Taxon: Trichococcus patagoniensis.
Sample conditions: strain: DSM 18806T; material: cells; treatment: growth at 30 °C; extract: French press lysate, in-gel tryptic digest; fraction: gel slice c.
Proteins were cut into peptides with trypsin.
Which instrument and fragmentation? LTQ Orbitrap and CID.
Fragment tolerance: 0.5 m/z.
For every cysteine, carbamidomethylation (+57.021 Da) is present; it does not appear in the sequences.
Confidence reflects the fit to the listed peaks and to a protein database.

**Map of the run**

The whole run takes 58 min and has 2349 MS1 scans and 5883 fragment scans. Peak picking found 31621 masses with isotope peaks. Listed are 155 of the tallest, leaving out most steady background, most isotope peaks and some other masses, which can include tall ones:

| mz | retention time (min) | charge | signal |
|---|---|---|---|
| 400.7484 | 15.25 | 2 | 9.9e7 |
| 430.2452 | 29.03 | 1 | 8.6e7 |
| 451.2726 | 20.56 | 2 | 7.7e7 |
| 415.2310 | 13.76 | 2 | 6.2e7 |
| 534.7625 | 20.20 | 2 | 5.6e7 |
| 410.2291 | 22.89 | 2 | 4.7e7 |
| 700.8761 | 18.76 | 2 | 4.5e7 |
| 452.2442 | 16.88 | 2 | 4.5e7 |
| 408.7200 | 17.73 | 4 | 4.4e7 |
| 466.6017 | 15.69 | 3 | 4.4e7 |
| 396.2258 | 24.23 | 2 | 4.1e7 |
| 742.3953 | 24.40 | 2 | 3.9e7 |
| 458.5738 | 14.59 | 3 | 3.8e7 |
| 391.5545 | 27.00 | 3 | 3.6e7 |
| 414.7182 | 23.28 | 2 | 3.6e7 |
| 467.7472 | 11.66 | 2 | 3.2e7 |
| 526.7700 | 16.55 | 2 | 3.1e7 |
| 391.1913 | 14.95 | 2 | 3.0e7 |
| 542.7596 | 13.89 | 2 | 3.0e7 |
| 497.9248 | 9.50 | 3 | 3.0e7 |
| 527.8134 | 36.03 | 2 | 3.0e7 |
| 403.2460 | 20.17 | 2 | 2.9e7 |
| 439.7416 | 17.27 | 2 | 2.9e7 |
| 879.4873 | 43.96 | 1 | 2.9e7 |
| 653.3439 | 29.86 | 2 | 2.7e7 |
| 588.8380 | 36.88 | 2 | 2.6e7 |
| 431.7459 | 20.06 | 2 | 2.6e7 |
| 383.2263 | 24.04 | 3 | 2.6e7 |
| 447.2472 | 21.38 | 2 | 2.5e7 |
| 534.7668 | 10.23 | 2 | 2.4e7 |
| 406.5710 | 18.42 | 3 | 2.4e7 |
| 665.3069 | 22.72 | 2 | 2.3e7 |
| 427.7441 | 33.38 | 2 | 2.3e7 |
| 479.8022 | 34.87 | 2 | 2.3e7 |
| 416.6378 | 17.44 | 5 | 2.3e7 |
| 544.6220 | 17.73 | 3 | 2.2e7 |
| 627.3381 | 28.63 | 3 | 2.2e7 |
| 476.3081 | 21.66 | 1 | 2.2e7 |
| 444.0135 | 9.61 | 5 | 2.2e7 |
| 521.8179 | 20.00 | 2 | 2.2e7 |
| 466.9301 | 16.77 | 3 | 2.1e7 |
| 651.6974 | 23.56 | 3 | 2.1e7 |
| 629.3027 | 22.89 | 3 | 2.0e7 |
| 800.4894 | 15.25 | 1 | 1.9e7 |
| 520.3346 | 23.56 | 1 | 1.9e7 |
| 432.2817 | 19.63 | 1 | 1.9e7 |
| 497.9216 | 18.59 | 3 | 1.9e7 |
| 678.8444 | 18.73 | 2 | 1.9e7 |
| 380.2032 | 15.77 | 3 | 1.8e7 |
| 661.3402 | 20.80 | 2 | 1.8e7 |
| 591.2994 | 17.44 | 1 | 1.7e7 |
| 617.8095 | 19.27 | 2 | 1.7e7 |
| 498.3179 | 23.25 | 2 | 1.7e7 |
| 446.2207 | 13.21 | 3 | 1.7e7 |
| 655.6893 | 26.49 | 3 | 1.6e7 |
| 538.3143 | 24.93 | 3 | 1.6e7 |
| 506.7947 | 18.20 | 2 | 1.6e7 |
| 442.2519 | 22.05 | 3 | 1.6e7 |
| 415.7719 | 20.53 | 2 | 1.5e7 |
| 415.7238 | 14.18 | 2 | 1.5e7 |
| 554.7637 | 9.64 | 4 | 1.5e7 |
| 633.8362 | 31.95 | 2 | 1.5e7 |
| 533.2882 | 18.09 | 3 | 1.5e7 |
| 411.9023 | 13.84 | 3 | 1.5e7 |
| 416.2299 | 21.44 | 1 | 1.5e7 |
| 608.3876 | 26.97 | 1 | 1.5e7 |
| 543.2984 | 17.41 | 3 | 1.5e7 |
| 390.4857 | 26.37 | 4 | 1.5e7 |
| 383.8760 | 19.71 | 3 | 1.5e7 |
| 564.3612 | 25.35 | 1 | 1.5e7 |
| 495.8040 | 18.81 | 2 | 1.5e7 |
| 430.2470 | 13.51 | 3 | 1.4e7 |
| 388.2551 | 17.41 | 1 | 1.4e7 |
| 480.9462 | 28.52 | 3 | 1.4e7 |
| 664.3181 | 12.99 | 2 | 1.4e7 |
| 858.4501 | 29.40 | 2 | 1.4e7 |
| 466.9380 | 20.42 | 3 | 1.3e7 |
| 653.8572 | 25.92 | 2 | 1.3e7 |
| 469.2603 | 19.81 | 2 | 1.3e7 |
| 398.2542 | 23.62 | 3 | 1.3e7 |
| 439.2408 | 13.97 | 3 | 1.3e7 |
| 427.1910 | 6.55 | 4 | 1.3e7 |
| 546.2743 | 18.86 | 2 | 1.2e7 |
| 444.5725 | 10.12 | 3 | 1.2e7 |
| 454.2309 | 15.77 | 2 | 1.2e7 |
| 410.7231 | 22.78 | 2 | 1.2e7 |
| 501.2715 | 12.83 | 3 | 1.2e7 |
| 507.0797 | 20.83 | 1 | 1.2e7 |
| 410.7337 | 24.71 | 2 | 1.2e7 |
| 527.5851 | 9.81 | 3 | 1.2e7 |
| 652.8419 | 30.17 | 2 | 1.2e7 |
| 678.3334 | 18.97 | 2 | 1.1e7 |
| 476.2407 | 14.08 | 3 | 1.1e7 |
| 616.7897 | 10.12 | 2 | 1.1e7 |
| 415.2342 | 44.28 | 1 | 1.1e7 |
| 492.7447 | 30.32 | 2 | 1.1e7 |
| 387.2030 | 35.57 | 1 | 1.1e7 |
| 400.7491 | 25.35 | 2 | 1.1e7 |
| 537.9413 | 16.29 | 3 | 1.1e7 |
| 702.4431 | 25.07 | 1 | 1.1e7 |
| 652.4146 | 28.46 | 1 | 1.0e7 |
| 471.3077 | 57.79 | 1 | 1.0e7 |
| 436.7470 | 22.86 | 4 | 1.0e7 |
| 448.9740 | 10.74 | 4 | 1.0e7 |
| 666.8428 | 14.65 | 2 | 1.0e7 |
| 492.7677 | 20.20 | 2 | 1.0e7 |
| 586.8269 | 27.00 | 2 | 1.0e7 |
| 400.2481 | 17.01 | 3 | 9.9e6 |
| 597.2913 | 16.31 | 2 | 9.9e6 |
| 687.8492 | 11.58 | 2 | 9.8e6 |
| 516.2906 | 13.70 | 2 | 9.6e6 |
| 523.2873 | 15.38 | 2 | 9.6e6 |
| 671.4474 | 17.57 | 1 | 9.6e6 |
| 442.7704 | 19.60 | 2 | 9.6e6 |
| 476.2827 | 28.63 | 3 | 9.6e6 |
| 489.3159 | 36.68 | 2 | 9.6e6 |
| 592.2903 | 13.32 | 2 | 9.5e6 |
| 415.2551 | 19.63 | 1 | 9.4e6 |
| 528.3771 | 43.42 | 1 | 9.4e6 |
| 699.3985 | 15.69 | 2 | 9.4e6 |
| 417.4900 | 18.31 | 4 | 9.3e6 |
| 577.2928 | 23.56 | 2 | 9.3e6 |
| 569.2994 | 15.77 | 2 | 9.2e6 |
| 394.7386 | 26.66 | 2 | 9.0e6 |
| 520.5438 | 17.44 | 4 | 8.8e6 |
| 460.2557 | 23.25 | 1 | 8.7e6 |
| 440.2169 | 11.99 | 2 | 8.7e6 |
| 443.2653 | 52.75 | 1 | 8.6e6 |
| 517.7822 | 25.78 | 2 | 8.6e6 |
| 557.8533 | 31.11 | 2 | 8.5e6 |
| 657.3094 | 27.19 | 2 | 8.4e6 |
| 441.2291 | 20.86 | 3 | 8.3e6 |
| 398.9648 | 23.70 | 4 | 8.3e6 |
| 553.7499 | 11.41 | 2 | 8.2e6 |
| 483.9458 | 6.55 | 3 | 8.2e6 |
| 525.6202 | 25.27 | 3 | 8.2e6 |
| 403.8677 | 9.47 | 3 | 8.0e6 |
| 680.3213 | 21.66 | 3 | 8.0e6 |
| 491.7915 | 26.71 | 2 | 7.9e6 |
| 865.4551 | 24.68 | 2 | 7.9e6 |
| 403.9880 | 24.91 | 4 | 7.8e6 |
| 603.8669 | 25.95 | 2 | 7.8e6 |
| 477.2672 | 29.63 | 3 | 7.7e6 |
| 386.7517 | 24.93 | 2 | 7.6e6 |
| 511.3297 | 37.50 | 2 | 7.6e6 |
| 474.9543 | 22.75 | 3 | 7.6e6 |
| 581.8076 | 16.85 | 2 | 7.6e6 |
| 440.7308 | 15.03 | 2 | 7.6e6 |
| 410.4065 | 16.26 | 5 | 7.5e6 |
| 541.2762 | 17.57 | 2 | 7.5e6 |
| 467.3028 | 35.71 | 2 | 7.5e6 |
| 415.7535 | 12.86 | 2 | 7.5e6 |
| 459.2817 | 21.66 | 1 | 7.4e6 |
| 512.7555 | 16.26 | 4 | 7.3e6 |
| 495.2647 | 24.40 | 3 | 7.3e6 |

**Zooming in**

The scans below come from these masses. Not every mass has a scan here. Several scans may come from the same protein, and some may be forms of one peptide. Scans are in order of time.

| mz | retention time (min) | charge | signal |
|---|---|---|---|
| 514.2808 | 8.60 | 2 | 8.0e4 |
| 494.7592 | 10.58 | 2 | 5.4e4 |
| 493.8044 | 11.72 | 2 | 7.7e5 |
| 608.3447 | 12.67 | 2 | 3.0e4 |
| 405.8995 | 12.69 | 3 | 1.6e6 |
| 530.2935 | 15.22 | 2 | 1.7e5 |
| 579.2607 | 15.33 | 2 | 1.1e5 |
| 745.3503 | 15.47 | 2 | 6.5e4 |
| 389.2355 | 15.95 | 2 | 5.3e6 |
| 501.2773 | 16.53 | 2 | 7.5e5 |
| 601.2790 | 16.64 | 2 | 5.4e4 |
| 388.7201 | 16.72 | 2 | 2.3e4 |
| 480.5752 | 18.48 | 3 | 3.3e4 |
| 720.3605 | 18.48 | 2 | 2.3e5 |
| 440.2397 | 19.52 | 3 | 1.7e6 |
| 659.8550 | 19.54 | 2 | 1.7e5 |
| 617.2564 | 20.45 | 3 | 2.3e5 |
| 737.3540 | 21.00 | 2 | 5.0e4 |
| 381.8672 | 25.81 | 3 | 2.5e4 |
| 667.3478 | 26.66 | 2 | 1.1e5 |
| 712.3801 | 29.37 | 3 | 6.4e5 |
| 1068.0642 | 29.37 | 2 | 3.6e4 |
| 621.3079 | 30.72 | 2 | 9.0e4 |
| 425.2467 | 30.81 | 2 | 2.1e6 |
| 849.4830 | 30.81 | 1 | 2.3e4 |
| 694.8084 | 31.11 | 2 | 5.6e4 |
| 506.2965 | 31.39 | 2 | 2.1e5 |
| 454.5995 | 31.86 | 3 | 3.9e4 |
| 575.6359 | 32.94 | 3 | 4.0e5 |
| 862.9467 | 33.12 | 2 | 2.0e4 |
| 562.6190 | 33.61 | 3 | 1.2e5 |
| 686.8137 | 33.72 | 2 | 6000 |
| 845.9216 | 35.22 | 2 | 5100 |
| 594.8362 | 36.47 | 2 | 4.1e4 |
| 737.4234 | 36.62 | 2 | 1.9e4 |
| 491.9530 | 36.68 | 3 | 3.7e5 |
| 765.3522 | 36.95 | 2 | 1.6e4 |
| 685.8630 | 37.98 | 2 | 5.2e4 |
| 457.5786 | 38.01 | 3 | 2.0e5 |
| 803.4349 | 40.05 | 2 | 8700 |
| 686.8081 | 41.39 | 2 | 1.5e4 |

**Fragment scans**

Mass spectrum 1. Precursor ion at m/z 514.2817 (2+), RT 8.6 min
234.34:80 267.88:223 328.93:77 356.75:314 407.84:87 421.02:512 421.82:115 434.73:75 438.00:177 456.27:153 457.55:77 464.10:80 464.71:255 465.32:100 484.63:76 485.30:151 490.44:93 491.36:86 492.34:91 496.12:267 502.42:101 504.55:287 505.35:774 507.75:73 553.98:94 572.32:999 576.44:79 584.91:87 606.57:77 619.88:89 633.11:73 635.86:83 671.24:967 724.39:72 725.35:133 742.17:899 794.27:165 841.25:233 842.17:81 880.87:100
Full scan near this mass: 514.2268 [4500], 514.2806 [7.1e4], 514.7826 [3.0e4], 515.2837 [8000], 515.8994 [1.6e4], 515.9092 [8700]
Best hit: VSVAVSNHSK
Confidence in the match: secure, 99%
Identified fragments:
y5: 572.32
y6: 671.24
y7: 742.17
prec-H2O^2: 505.35
y8^2: 421.02
y9^2: 464.71
y8: 841.25
b3-H2O: 267.88
b8: 794.27
b5: 456.27
y4: 485.30
y8 13C: 842.17
y7-H2O: 724.39

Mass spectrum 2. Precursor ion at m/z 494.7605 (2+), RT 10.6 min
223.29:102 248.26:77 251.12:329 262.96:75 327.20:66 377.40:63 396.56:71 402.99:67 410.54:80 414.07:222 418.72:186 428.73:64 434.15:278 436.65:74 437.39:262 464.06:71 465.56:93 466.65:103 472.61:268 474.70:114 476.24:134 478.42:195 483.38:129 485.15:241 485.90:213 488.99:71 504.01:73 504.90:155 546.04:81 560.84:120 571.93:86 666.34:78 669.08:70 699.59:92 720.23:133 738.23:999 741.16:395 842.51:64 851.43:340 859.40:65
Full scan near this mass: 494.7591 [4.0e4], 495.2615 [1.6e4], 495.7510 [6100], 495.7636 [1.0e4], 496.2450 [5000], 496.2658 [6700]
Best hit: HIYPTETK
Confidence in the match: secure, 99%
Identified fragments:
y6: 738.23
b6: 741.16
y7: 851.43
b2: 251.12
b3: 414.07
prec-H2O^2: 485.90
y4: 478.42
y6-H2O: 720.23
y2: 248.26
b7: 842.51

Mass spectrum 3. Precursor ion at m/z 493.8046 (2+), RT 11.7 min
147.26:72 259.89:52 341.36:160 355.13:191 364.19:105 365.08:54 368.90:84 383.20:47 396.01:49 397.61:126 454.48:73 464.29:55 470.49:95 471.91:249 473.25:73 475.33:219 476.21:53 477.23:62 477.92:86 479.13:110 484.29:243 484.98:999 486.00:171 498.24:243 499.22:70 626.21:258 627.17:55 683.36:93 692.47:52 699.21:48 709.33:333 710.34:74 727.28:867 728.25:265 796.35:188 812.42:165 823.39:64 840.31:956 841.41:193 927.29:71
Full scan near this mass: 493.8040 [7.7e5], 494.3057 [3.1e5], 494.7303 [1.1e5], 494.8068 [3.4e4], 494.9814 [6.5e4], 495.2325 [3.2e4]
Best hit: RVIEQTIK
Confidence in the match: secure, 99%
Identified fragments:
prec-H2O^2: 484.98
b7: 840.31
b6: 727.28
b6-H2O: 709.33
b6 13C: 728.25
b5: 626.21
b4: 498.24
b7 13C: 841.41
y7-H2O or a7: 812.42
a3: 341.36
b6^2: 364.19
b3: 368.90
b4 13C: 499.22
b7-NH3: 823.39
b5 13C: 627.17
y2: 259.89
a6: 699.21

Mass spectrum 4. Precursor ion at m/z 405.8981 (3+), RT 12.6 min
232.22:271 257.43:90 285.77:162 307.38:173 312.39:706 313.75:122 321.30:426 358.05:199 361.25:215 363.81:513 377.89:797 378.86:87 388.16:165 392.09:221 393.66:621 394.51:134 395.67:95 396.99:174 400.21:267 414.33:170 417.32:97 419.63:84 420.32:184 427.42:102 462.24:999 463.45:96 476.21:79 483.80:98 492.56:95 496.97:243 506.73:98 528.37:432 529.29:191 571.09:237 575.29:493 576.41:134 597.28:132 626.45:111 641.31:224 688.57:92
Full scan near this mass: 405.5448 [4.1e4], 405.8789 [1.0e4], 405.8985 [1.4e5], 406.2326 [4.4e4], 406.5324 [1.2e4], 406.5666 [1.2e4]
Best hit: RGADKLITEGR
Confidence in the match: secure, 99%
Identified fragments:
y4: 462.24
b7^2: 377.89
b6-H2O^2: 312.39
y5: 575.29
b5: 528.37
b6^2: 321.30
y2: 232.22
b6: 641.31
y3: 361.25
b5 13C: 529.29
y5 13C: 576.41
y6: 688.57

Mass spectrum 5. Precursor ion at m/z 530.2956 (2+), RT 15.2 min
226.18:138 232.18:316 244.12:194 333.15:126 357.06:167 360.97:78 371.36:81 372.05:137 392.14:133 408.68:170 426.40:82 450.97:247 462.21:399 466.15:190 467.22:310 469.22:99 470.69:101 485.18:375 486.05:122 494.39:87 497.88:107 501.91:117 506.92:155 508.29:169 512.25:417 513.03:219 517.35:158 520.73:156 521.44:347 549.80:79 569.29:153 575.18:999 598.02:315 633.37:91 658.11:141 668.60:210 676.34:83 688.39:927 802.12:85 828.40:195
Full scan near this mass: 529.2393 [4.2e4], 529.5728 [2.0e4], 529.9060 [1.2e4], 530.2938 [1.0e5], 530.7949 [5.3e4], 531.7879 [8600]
Compared with scan 4, this peptide measures about 156.10 Da lighter. Shared peaks include scan 4's y2, y3, y4, y5 and y6. Shifted by that mass: scan 4's b5 to 372.05 (b4 here), b6 to 485.18 (b5 here).
Best hit: GADKLITEGR
Confidence in the match: secure, 99%
Identified fragments:
y5: 575.18
y6: 688.39
y4: 462.21
b5: 485.18
prec-H2O^2: 521.44
y2: 232.18
b5-H2O: 467.22
b8: 828.40
b3: 244.12
y7^2: 408.68
b3-H2O: 226.18
b4: 372.05
b5 13C: 486.05
y9^2: 501.91
y3: 360.97

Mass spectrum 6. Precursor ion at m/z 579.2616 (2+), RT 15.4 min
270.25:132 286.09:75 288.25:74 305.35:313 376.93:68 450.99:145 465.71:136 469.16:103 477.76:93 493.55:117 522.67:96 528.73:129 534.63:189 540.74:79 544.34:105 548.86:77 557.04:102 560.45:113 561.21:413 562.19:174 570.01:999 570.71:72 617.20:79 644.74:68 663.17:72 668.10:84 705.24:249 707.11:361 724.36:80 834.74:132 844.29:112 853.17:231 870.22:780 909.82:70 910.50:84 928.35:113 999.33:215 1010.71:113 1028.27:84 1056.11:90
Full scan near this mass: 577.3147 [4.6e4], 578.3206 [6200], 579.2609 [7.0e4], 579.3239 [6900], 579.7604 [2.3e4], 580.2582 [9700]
Best hit: TGEYECIGTK
Confidence in the match: secure, 99%
Identified fragments:
prec-H2O^2: 570.01
y7: 870.22
y6: 707.11
b7: 853.17
y8: 999.33
b4: 450.99
y9^2: 528.73

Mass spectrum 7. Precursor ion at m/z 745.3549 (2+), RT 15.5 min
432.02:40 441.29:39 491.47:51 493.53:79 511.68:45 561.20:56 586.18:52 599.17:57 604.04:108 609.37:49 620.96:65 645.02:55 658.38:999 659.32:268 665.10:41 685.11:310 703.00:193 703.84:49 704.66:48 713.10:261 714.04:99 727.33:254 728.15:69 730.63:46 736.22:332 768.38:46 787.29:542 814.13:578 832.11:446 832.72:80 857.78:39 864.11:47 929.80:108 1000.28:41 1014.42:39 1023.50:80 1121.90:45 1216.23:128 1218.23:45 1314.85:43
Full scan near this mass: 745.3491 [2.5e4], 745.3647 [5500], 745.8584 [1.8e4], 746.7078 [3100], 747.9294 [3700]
Best hit: ATVGM(+15.99)QVEPGDDVR
Confidence in the match: secure, 99%
Identified fragments:
y6: 658.38
y7: 787.29
b8: 832.11
prec-H2O^2: 736.22
y6 13C: 659.32
b7: 703.00
b12: 1216.23
b6: 604.04
y5: 561.20
b6-H2O: 586.18
b7 13C: 703.84
y9: 1014.42

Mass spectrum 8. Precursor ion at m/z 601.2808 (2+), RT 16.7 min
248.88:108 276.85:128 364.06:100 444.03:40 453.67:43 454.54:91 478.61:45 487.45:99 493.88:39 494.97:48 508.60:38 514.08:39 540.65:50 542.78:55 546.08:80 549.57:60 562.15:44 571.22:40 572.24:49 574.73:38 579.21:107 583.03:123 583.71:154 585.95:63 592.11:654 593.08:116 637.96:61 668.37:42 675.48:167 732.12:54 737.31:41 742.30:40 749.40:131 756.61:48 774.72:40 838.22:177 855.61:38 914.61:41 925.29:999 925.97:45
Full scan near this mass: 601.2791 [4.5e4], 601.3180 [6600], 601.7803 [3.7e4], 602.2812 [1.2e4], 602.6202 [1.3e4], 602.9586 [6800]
Best hit: YLSYENQER
Confidence in the match: secure, 98%
Identified fragments:
y7: 925.29
prec-H2O^2: 592.11
y6: 838.22
b2: 276.85
b3: 364.06
y4: 546.08
a6: 742.30

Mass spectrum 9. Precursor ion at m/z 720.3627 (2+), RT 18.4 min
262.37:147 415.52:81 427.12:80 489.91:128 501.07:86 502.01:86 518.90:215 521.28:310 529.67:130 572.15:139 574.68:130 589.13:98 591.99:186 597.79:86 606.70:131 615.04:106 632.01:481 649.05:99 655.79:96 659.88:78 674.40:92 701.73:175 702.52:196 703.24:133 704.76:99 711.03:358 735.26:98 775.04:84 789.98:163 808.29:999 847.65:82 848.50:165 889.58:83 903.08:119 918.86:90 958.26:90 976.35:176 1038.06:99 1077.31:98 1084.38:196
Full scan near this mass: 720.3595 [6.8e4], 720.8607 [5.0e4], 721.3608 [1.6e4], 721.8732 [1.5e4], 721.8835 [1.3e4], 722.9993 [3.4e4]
Best hit: INQYISEAGTTSR
Confidence in the match: secure, 99%
Identified fragments:
y8: 808.29
b5: 632.01
prec-H2O^2: 711.03
y5: 521.28
b4: 518.90
y10: 1084.38
y6: 591.99
b9: 976.35
y7-H2O: 703.24
y11^2: 606.70
b5-NH3: 615.04
b10: 1077.31
b9-H2O: 958.26
b4-H2O: 501.07

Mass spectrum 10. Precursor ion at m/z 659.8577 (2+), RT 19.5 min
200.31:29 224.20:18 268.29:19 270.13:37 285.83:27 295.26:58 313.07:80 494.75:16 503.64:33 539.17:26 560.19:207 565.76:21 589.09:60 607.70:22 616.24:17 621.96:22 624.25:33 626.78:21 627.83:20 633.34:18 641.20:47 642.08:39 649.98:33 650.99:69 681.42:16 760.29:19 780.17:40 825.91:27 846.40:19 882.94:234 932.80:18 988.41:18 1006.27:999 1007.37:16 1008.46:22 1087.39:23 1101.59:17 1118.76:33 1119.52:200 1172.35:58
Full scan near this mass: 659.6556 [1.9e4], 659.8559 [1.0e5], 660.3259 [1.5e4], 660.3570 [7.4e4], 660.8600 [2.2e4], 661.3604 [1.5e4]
Best hit: AKLPEGFQTAEK
Confidence in the match: probable, 90%
Identified fragments:
y9: 1006.27
y10^2: 560.19
y10: 1119.52
b3: 313.07
b11: 1172.35
b3-H2O: 295.26
y7: 780.17
y11^2: 624.25
y9^2: 503.64
b5: 539.17
y9 13C: 1007.37

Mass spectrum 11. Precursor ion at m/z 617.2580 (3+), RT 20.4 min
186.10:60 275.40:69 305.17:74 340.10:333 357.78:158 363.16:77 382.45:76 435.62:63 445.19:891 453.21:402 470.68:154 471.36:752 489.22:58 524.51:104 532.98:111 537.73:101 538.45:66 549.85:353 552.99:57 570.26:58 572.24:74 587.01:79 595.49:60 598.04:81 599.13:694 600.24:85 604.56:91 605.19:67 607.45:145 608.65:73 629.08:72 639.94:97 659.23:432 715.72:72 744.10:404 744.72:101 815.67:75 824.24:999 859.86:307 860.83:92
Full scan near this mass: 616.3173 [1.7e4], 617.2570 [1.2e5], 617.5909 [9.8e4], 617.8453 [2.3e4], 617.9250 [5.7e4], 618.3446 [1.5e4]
Best hit: MACGIGACYGCVCDKK
Confidence in the match: secure, 99%
Identified fragments:
y14^2: 824.24
y11^2: 659.23
y13^2: 744.10
y4 or y14^3: 549.85
y15^2: 859.86
b5: 532.98
y12^2: 715.72
y4^2: 275.40

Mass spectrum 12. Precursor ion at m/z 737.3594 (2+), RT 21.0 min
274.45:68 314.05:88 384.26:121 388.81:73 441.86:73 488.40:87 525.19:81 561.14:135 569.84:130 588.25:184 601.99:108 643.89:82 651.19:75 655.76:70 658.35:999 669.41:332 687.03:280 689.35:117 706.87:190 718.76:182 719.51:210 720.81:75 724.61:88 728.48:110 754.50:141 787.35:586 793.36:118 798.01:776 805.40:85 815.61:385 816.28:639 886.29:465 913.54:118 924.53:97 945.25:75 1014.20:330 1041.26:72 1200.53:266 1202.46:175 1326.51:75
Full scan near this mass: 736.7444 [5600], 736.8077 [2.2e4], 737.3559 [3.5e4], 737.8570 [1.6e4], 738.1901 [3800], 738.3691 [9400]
Against scan 7, this peptide measures about 15.99 Da lighter. Shared peaks include that scan's y5, y6, y7 and y9. Moved by the same mass: scan 7's b6 to 588.25, b7 to 687.03, b8 to 816.28, b12 to 1200.53.
Best hit: ATVGMQVEPGDDVR
Confidence in the match: secure, 99%
Identified fragments:
y6: 658.35
b8: 816.28
y7: 787.35
y8: 886.29
b7-H2O: 669.41
y9: 1014.20
b7: 687.03
b12: 1200.53
b6: 588.25
y11: 1202.46
y5: 561.14
b9: 913.54
prec-H2O^2: 728.48
y11^2: 601.99
y12^2: 651.19

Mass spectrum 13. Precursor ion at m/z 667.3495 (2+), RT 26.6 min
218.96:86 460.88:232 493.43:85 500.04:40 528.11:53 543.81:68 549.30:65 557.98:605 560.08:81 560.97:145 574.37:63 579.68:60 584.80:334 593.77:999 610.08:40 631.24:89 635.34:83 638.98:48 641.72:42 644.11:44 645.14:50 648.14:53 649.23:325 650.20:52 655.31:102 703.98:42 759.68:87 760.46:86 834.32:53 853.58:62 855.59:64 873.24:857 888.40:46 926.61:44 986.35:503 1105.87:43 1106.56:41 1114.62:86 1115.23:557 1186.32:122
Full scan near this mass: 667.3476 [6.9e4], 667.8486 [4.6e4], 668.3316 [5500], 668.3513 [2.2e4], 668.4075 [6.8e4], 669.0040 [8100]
Best hit: NLKDSTTILEAE
Confidence in the match: secure, 99%
Identified fragments:
b11^2: 593.77
b8: 873.24
b5: 557.98
b10: 1115.23
b9: 986.35
y4: 460.88
b11: 1186.32
a6: 631.24
y2: 218.96
b9^2: 493.43
y11^2: 610.08

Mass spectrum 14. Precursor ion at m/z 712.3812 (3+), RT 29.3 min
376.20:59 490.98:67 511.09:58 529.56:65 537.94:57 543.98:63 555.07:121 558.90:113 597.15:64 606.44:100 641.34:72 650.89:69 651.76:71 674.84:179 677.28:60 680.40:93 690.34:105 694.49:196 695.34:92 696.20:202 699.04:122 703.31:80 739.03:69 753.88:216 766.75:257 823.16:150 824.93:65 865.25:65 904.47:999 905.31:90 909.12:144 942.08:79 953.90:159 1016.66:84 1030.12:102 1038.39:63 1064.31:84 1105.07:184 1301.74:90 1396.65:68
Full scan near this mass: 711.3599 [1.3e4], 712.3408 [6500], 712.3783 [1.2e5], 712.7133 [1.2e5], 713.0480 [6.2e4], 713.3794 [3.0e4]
Best hit: NNVYIALNKPVGITCTTEK
Confidence in the match: probable, 90%
Identified fragments:
y16^2: 904.47
y14^2: 766.75
y10: 1105.07
y17^2: 953.90
y15^2: 823.16
y8: 909.12
b13^2: 699.04
b10-H2O^2: 555.07
b9: 1030.12
y6: 739.03
b13: 1396.65
b4: 490.98
y10-H2O^2: 543.98
y14^3: 511.09

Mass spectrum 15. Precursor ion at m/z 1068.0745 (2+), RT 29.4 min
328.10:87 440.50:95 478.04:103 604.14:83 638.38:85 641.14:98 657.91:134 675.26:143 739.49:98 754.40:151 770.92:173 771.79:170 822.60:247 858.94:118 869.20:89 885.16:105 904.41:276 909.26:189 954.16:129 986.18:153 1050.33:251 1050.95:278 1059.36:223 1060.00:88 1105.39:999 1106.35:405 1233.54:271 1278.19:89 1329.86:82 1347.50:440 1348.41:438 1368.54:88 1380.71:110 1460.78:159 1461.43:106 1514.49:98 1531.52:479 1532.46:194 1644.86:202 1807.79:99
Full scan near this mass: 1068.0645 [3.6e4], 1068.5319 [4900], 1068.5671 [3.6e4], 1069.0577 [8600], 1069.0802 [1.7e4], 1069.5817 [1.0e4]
Same neutral mass as scan 14, in a different charge state and at about the same time. Recurring here: that scan's y6, y8, y10, y16^2 and y17^2.
Best hit: NNVYIALNKPVGITCTTEK
Confidence in the match: probable, 90%
Identified fragments:
y10: 1105.39
y14: 1531.52
y12: 1347.50
y12 13C: 1348.41
y10 13C: 1106.35
y16^2: 904.41
y11: 1233.54
y15: 1644.86
y14 13C: 1532.46
y8: 909.26
y13: 1460.78
b6: 675.26
y17^2: 954.16
b8-NH3: 885.16
y4: 478.04
y16: 1807.79
y6: 739.49
b3: 328.10
y5: 638.38
b5: 604.14

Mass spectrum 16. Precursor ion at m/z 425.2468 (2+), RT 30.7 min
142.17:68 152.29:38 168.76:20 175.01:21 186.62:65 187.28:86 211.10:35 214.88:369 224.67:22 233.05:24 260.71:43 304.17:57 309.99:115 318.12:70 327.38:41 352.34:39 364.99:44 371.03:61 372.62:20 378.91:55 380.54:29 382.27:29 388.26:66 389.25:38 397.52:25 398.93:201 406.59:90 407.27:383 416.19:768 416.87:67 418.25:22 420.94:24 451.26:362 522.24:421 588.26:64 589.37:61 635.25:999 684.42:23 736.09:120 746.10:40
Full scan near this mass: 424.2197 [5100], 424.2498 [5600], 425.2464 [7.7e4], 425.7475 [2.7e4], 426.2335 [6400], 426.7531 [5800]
Best hit: LTLAFER
Confidence in the match: secure, 99%
Identified fragments:
y5: 635.25
prec-H2O^2: 416.19
y4: 522.24
b2: 214.88
y3: 451.26
b4: 398.93
y6: 736.09
b3-H2O: 309.99
a2: 187.28
y5^2: 318.12
y2: 304.17
y1: 175.01

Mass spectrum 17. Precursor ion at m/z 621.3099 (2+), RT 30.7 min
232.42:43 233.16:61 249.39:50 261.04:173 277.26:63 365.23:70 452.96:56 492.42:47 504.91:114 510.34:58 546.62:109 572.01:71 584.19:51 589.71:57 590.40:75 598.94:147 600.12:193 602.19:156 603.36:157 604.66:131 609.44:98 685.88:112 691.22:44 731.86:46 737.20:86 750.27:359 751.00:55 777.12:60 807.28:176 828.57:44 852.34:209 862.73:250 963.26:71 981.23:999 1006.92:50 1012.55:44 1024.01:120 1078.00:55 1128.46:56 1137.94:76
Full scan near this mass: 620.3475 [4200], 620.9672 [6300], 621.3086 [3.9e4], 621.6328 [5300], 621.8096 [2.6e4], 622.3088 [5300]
Best hit: LFEDLNYEAK
Confidence in the match: secure, 99%
Identified fragments:
y8: 981.23
y7: 852.34
b5-H2O: 600.12
b2: 261.04
b4: 504.91
y6: 737.20
y8-H2O: 963.26
a2: 233.16
y9: 1128.46

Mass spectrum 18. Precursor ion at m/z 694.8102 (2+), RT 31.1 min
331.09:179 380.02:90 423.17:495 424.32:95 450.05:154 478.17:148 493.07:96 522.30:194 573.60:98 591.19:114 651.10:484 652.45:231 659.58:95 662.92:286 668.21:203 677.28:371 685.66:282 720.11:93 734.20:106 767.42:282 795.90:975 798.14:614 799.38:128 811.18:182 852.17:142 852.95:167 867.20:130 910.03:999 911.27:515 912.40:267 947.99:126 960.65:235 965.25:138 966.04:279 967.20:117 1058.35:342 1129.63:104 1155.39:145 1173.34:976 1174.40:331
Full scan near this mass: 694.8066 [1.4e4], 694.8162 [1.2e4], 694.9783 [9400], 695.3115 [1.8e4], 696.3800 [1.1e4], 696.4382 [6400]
Best hit: SQDFLM(+15.99)EVM(+15.99)EK
Confidence in the match: secure, 99%
Identified fragments:
y9: 1173.34
y6: 798.14
y7: 911.27
y3: 423.17
y5: 651.10
y8: 1058.35
y9 13C: 1174.40
prec-H2O^2: 685.66
y7 13C: 912.40
y4: 522.30
b3: 331.09
a4: 450.05
b4: 478.17
y9-H2O: 1155.39
b7: 867.20
b5: 591.19
y3 13C: 424.32
b6-H2O: 720.11

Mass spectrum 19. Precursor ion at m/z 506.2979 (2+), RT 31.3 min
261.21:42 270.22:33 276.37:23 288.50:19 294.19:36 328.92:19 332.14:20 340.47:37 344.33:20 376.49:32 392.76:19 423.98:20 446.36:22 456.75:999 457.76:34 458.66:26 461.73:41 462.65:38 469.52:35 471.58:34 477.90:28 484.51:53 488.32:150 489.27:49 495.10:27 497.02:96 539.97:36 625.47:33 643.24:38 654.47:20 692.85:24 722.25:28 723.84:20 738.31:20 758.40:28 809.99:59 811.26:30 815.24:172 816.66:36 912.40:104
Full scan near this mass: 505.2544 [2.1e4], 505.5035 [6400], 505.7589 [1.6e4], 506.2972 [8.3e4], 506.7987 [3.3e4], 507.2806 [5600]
Best hit: VPGDELLLR
Confidence in the match: secure, 98%
Identified fragments:
y8^2: 456.75
y7: 815.24
y8: 912.40
prec-H2O^2: 497.02
y5: 643.24
y2-H2O: 270.22
y6: 758.40

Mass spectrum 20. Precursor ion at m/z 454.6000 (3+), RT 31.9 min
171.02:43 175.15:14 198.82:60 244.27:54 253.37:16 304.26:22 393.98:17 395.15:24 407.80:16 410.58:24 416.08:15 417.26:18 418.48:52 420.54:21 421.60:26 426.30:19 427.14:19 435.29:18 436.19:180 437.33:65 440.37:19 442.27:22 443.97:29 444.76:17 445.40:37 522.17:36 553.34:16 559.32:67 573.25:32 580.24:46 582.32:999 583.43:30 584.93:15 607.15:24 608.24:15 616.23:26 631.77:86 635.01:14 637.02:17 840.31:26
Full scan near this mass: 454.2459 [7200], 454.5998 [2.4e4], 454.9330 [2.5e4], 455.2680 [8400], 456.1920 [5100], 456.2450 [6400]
Best hit: VVGEKLTLAFER
Confidence in the match: secure, 99%
Identified fragments:
y10^2: 582.32
y11^2: 631.77
b2: 198.82
a2: 171.02
y4: 522.17
y10-H2O^2: 573.25
b8: 840.31
b8^2: 420.54

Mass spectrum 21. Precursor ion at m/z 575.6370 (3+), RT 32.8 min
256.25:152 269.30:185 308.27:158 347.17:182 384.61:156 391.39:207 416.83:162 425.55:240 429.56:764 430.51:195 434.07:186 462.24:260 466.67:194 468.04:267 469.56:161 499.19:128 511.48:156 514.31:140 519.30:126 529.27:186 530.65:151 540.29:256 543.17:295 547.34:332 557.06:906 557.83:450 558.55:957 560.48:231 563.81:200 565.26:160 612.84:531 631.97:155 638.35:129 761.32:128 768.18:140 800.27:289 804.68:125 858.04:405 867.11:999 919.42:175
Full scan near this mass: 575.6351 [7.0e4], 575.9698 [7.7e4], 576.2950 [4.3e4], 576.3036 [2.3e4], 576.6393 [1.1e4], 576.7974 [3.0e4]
Best hit: ADDQKPIVPEGLWEK
Confidence in the match: secure, 99%
Identified fragments:
b8: 867.11
y7^2: 429.56
y7: 858.04
b10^2: 547.34
y3: 462.24
b8^2: 434.07
b7^2: 384.61
y5 or b12^2: 631.97
b7: 768.18
y6: 761.32

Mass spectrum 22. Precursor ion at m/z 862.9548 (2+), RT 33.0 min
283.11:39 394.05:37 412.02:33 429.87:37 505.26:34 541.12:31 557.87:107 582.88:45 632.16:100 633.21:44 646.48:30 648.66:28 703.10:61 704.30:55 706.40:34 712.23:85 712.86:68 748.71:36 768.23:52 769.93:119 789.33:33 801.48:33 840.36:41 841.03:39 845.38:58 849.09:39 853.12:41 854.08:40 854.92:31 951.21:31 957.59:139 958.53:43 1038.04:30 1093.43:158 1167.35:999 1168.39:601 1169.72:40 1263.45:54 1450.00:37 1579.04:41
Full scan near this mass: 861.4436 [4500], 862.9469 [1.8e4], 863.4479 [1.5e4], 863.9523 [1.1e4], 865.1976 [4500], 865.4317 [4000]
Best hit: ADDQKPIVPEGLWEK
Confidence in the match: secure, 99%
Identified fragments:
y10: 1167.35
y10 13C: 1168.39
b10: 1093.43
y8: 957.59
y13^2: 769.93
b5: 557.87
y5: 632.16
y12^2: 712.23
b12: 1263.45
b7: 768.23
y5 13C: 633.21
y8 13C: 958.53
y7-H2O: 840.36
b4-H2O: 412.02
b5-NH3: 541.12

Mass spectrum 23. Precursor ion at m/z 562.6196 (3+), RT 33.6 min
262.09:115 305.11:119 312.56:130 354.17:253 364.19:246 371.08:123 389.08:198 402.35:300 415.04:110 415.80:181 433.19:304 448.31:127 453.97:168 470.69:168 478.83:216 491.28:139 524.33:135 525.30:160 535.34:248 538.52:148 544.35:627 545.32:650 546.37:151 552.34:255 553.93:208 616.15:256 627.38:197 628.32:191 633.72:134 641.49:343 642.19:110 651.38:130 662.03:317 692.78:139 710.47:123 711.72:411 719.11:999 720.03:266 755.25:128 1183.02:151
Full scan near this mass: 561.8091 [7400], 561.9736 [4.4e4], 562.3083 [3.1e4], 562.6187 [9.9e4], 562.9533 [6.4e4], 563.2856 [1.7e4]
Best hit: TFDPSKTYLSLEER
Confidence in the match: secure, 99%
Identified fragments:
y12^2: 719.11
y11^2: 662.03
y3: 433.19
b3: 364.19
b7^2: 389.08
b11^2: 627.38
b8^2: 470.69
y12-H2O^2: 710.47

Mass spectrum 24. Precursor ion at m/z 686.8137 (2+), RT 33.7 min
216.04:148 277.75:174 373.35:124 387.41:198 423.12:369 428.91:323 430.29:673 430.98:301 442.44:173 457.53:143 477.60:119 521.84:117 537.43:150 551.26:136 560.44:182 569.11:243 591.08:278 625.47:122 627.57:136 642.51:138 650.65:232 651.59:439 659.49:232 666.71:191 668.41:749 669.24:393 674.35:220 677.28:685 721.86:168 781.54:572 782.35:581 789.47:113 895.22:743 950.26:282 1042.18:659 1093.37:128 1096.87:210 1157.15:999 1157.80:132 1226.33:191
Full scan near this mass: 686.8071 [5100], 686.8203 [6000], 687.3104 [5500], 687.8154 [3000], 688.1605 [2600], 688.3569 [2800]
Against scan 18, the neutral mass is about 15.99 Da lighter. Shared peaks include scan 18's b5 and y3. Shifted by that mass: that scan's y6 to 782.35, y7 to 895.22, y8 to 1042.18, y9 to 1157.15.
Best hit: SQDFLMEVM(+15.99)EK
Confidence in the match: secure, 99%
Identified fragments:
y9: 1157.15
y7: 895.22
y8: 1042.18
y6: 782.35
y3: 423.12
b8: 950.26
b5: 591.08
b10: 1226.33
b2: 216.04
y8^2 or y4: 521.84

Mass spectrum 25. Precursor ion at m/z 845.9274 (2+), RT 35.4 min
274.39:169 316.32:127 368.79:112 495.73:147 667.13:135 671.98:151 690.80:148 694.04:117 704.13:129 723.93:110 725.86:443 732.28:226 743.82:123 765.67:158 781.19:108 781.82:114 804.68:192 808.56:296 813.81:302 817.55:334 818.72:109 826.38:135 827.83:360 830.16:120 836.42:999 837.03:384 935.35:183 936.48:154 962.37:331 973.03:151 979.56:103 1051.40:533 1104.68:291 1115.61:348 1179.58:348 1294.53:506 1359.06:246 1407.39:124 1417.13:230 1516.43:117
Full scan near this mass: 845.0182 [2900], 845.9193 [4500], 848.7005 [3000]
Best hit: ILGIDGADAM(+15.99)SIEDVR
Confidence in the match: secure, 99%
Identified fragments:
prec-H2O^2: 836.42
y9: 1051.40
y12: 1294.53
y11: 1179.58
b9-H2O: 808.56
y2: 274.39
b9: 826.38
y14-H2O^2: 723.93

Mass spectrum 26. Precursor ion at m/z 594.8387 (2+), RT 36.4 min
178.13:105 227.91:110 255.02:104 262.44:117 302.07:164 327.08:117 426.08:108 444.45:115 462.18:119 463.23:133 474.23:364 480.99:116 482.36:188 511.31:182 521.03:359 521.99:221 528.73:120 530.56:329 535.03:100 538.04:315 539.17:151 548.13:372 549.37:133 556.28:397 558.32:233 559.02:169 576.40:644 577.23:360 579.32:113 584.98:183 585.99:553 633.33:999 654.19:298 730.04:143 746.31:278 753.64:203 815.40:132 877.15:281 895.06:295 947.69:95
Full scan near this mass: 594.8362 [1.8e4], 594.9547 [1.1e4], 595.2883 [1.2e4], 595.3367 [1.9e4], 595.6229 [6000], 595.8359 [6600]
Best hit: GAINSIPLEFK
Confidence in the match: secure, 99%
Identified fragments:
y5: 633.33
prec-H2O^2: 585.99
b6: 556.28
y8^2: 474.23
y9^2: 530.56
y6: 746.31
y7-H2O: 815.40
b5-NH3: 426.08
y8: 947.69

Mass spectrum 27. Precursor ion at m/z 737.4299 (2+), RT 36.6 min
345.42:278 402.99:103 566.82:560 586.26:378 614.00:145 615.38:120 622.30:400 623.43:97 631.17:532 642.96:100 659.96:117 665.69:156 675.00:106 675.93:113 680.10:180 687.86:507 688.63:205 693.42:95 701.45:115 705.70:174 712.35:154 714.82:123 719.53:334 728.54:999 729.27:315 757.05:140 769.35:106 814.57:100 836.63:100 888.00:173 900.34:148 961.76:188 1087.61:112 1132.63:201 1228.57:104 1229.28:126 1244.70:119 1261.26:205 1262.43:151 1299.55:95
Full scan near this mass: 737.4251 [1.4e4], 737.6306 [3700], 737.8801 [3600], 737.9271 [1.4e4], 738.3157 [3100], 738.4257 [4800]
Best hit: VLENGFIDKIVAR
Confidence in the match: secure, 99%
Identified fragments:
prec-H2O^2: 728.54
y10^2: 566.82
y11^2: 631.17
y12^2: 687.86
y11-H2O^2: 622.30
y5: 586.26
prec-NH3^2: 729.27
y10: 1132.63
y8: 961.76
y6: 701.45
b11: 1228.57
y7: 814.57
b12: 1299.55

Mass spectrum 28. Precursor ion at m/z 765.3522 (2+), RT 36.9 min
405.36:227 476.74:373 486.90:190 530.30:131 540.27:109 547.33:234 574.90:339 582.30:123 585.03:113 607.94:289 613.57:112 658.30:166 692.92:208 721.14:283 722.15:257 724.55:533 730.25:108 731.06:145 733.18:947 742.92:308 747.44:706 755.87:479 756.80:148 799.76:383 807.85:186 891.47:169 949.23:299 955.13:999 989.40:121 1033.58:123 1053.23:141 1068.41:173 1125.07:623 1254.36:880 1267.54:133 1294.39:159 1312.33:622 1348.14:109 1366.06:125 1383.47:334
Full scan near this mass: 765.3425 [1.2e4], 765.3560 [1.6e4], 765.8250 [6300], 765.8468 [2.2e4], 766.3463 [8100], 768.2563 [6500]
Best hit: M(+15.99)QEGIM(+15.99)SLMQMAK
Confidence in the match: secure, 98%
Identified fragments:
y8: 955.13
y11: 1254.36
y10: 1125.07
b11: 1312.33
prec-H2O^2: 755.87
b5: 574.90
b12: 1383.47
y5: 607.94
y6: 721.14
y9: 1068.41
b11-H2O: 1294.39
b9: 1053.23

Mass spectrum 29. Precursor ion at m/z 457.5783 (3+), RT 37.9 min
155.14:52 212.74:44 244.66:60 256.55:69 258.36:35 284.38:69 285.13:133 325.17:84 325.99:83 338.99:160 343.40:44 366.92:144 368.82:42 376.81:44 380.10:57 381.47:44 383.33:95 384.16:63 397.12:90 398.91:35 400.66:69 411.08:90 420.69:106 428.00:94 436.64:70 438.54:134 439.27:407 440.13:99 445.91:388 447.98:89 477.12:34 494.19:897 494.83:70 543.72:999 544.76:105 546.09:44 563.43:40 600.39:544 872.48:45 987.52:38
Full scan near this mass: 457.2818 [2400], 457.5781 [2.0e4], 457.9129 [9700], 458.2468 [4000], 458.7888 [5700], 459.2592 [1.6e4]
Best hit: GNIVDLVNHSFR
Confidence in the match: secure, 99%
Identified fragments:
y9^2: 543.72
y8^2: 494.19
y10^2: 600.39
y11^3: 438.54
b3: 285.13
y7-H2O^2: 428.00
y7^2: 436.64
y10^3: 400.66
y6^2: 380.10
b2-NH3: 155.14
y7: 872.48
y4: 546.09
y8: 987.52

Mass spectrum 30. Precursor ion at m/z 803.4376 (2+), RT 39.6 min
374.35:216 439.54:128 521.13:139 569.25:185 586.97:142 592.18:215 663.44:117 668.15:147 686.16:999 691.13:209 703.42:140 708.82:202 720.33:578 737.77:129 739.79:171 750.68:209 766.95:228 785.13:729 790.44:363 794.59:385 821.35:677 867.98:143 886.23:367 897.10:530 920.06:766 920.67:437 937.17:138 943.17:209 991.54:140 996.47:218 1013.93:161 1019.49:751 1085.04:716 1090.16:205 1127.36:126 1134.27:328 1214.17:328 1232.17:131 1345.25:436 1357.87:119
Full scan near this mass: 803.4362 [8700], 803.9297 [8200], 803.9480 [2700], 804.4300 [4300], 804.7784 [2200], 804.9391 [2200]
Best hit: TGLDEAVVTGAAFINK
Confidence in the match: probable, 90%
Identified fragments:
b7: 686.16
y9: 920.06
y10: 1019.49
b8: 785.13
y8: 821.35
y7: 720.33
prec-H2O^2: 794.59
b9: 886.23
b11-H2O: 996.47
y5: 592.18
b10: 943.17
b6-H2O: 569.25
b7-H2O: 668.15
b6: 586.97
y4: 521.13
y6: 663.44

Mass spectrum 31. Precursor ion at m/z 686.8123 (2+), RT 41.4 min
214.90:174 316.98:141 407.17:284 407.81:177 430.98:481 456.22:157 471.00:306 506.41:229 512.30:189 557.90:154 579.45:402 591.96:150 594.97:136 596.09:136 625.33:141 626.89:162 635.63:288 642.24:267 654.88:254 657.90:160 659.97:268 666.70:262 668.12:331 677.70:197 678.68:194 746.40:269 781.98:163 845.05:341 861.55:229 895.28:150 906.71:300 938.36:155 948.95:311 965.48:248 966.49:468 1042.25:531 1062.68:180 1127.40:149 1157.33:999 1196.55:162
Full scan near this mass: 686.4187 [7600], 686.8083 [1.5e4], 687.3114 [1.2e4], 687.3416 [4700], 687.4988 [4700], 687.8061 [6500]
Same precursor as scan 24, but 8 min later. A modification may sit on another residue here, which would move the fragments between the two sites. The peaks in common include that scan's y7, y8 and y9.
Best hit: SQDFLM(+15.99)EVMEK
Confidence in the match: secure, 99%
Identified fragments:
y9: 1157.33
y8: 1042.25
b8: 966.49
y9^2: 579.45
y3: 407.17
y4: 506.41
prec-H2O^2: 677.70
y7: 895.28

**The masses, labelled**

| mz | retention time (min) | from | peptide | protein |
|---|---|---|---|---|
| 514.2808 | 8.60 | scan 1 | VSVAVSNHSK | accD |
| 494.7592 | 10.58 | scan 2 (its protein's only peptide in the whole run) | HIYPTETK | BglG family transcriptional antiterminator (A0A2T5IFU2) (rests on one peptide) |
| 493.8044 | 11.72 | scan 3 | RVIEQTIK | accD |
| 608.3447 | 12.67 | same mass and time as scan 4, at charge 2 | RGADKLITEGR | Pseudouridine synthase (A0A2T5IEI8) |
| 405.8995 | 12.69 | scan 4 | RGADKLITEGR | Pseudouridine synthase (A0A2T5IEI8) |
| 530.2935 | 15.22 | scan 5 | GADKLITEGR | Pseudouridine synthase (A0A2T5IEI8) |
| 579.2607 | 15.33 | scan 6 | TGEYECIGTK | Glycosyltransferase involved in cell wall biosynthesis (A0A2T5IQE8) |
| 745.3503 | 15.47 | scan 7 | ATVGM(+15.99)QVEPGDDVR | Pseudouridine synthase (A0A2T5IEI8) |
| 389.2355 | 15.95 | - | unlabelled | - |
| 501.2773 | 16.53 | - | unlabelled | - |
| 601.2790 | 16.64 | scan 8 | YLSYENQER | Glycosyltransferase involved in cell wall biosynthesis (A0A2T5IQE8) |
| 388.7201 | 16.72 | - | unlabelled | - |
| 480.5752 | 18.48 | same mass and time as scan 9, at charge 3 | INQYISEAGTTSR | Pseudouridine synthase (A0A2T5IEI8) |
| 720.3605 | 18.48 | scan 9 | INQYISEAGTTSR | Pseudouridine synthase (A0A2T5IEI8) |
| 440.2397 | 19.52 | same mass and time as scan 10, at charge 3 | AKLPEGFQTAEK | accD |
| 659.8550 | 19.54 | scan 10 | AKLPEGFQTAEK | accD |
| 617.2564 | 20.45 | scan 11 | MACGIGACYGCVCDKK | pyrK |
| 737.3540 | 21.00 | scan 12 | ATVGMQVEPGDDVR | Pseudouridine synthase (A0A2T5IEI8) |
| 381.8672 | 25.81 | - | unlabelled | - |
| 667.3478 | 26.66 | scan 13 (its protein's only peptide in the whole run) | NLKDSTTILEAE | DeoR family transcriptional regulator (A0A2T5I8A5) (rests on one peptide) |
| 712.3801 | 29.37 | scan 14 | NNVYIALNKPVGITCTTEK | Pseudouridine synthase (A0A2T5IEI8) |
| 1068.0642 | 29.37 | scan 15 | NNVYIALNKPVGITCTTEK | Pseudouridine synthase (A0A2T5IEI8) |
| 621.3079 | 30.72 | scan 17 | LFEDLNYEAK | Pseudouridine synthase (A0A2T5IEI8) |
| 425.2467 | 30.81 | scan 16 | LTLAFER | accD |
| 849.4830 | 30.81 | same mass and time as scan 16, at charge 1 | LTLAFER | accD |
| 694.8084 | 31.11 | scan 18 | SQDFLM(+15.99)EVM(+15.99)EK | Cof subfamily protein (Haloacid dehalogenase superfamily)/HAD superfamily hydrolase (TIGR01484 family) (A0A2T5IQH3) |
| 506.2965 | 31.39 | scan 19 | VPGDELLLR | pyrK |
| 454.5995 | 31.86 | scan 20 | VVGEKLTLAFER | accD |
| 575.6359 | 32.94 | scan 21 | ADDQKPIVPEGLWEK | accD |
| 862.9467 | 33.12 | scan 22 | ADDQKPIVPEGLWEK | accD |
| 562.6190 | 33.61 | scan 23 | TFDPSKTYLSLEER | pyrK |
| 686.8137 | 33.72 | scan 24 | SQDFLMEVM(+15.99)EK | Cof subfamily protein (Haloacid dehalogenase superfamily)/HAD superfamily hydrolase (TIGR01484 family) (A0A2T5IQH3) |
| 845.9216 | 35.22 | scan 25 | ILGIDGADAM(+15.99)SIEDVR | Lactaldehyde reductase (A0A2T5IK45) |
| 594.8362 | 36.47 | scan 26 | GAINSIPLEFK | Lactaldehyde reductase (A0A2T5IK45) |
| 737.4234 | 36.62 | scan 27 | VLENGFIDKIVAR | accD |
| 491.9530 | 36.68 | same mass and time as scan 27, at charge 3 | VLENGFIDKIVAR | accD |
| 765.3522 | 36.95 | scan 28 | M(+15.99)QEGIM(+15.99)SLMQMAK | accD |
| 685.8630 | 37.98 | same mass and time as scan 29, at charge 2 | GNIVDLVNHSFR | Pseudouridine synthase (A0A2T5IEI8) |
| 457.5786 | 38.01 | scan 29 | GNIVDLVNHSFR | Pseudouridine synthase (A0A2T5IEI8) |
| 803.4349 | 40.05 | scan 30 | TGLDEAVVTGAAFINK | accD |
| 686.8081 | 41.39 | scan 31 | SQDFLM(+15.99)EVMEK | Cof subfamily protein (Haloacid dehalogenase superfamily)/HAD superfamily hydrolase (TIGR01484 family) (A0A2T5IQH3) |

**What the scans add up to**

- Scans 1, 3, 10, 16, 20, 21, 22, 27, 28 and 30: 9 peptides of Acetyl-coenzyme A carboxylase carboxyl transferase subunit beta (accD, A0A2T5IKG7). These scans cover residues 20-34, 106-121, 141-152, 171-193 and 235-267 of its 291 residues.
- Scans 4, 5, 7, 9, 12, 14, 15, 17 and 29: 7 peptides of Pseudouridine synthase (C8U37_11830, A0A2T5IEI8). These scans cover residues 3-26, 34-47, 58-76, 80-91 and 224-233 of its 235 residues.
- Scans 6 and 8: 2 peptides of Glycosyltransferase involved in cell wall biosynthesis (C8U37_102154, A0A2T5IQE8). These scans cover residues 115-124 and 195-203 of its 324 residues.
- Scans 11, 19 and 23: 3 peptides of Dihydroorotate dehydrogenase B (NAD(+)), electron transfer subunit (pyrK, A0A2T5IL16). These scans cover residues 42-50 and 204-233 of its 258 residues.
- Scans 25 and 26: 2 peptides of Lactaldehyde reductase (C8U37_110110, A0A2T5IK45). These scans cover residues 16-26 and 305-320 of its 383 residues.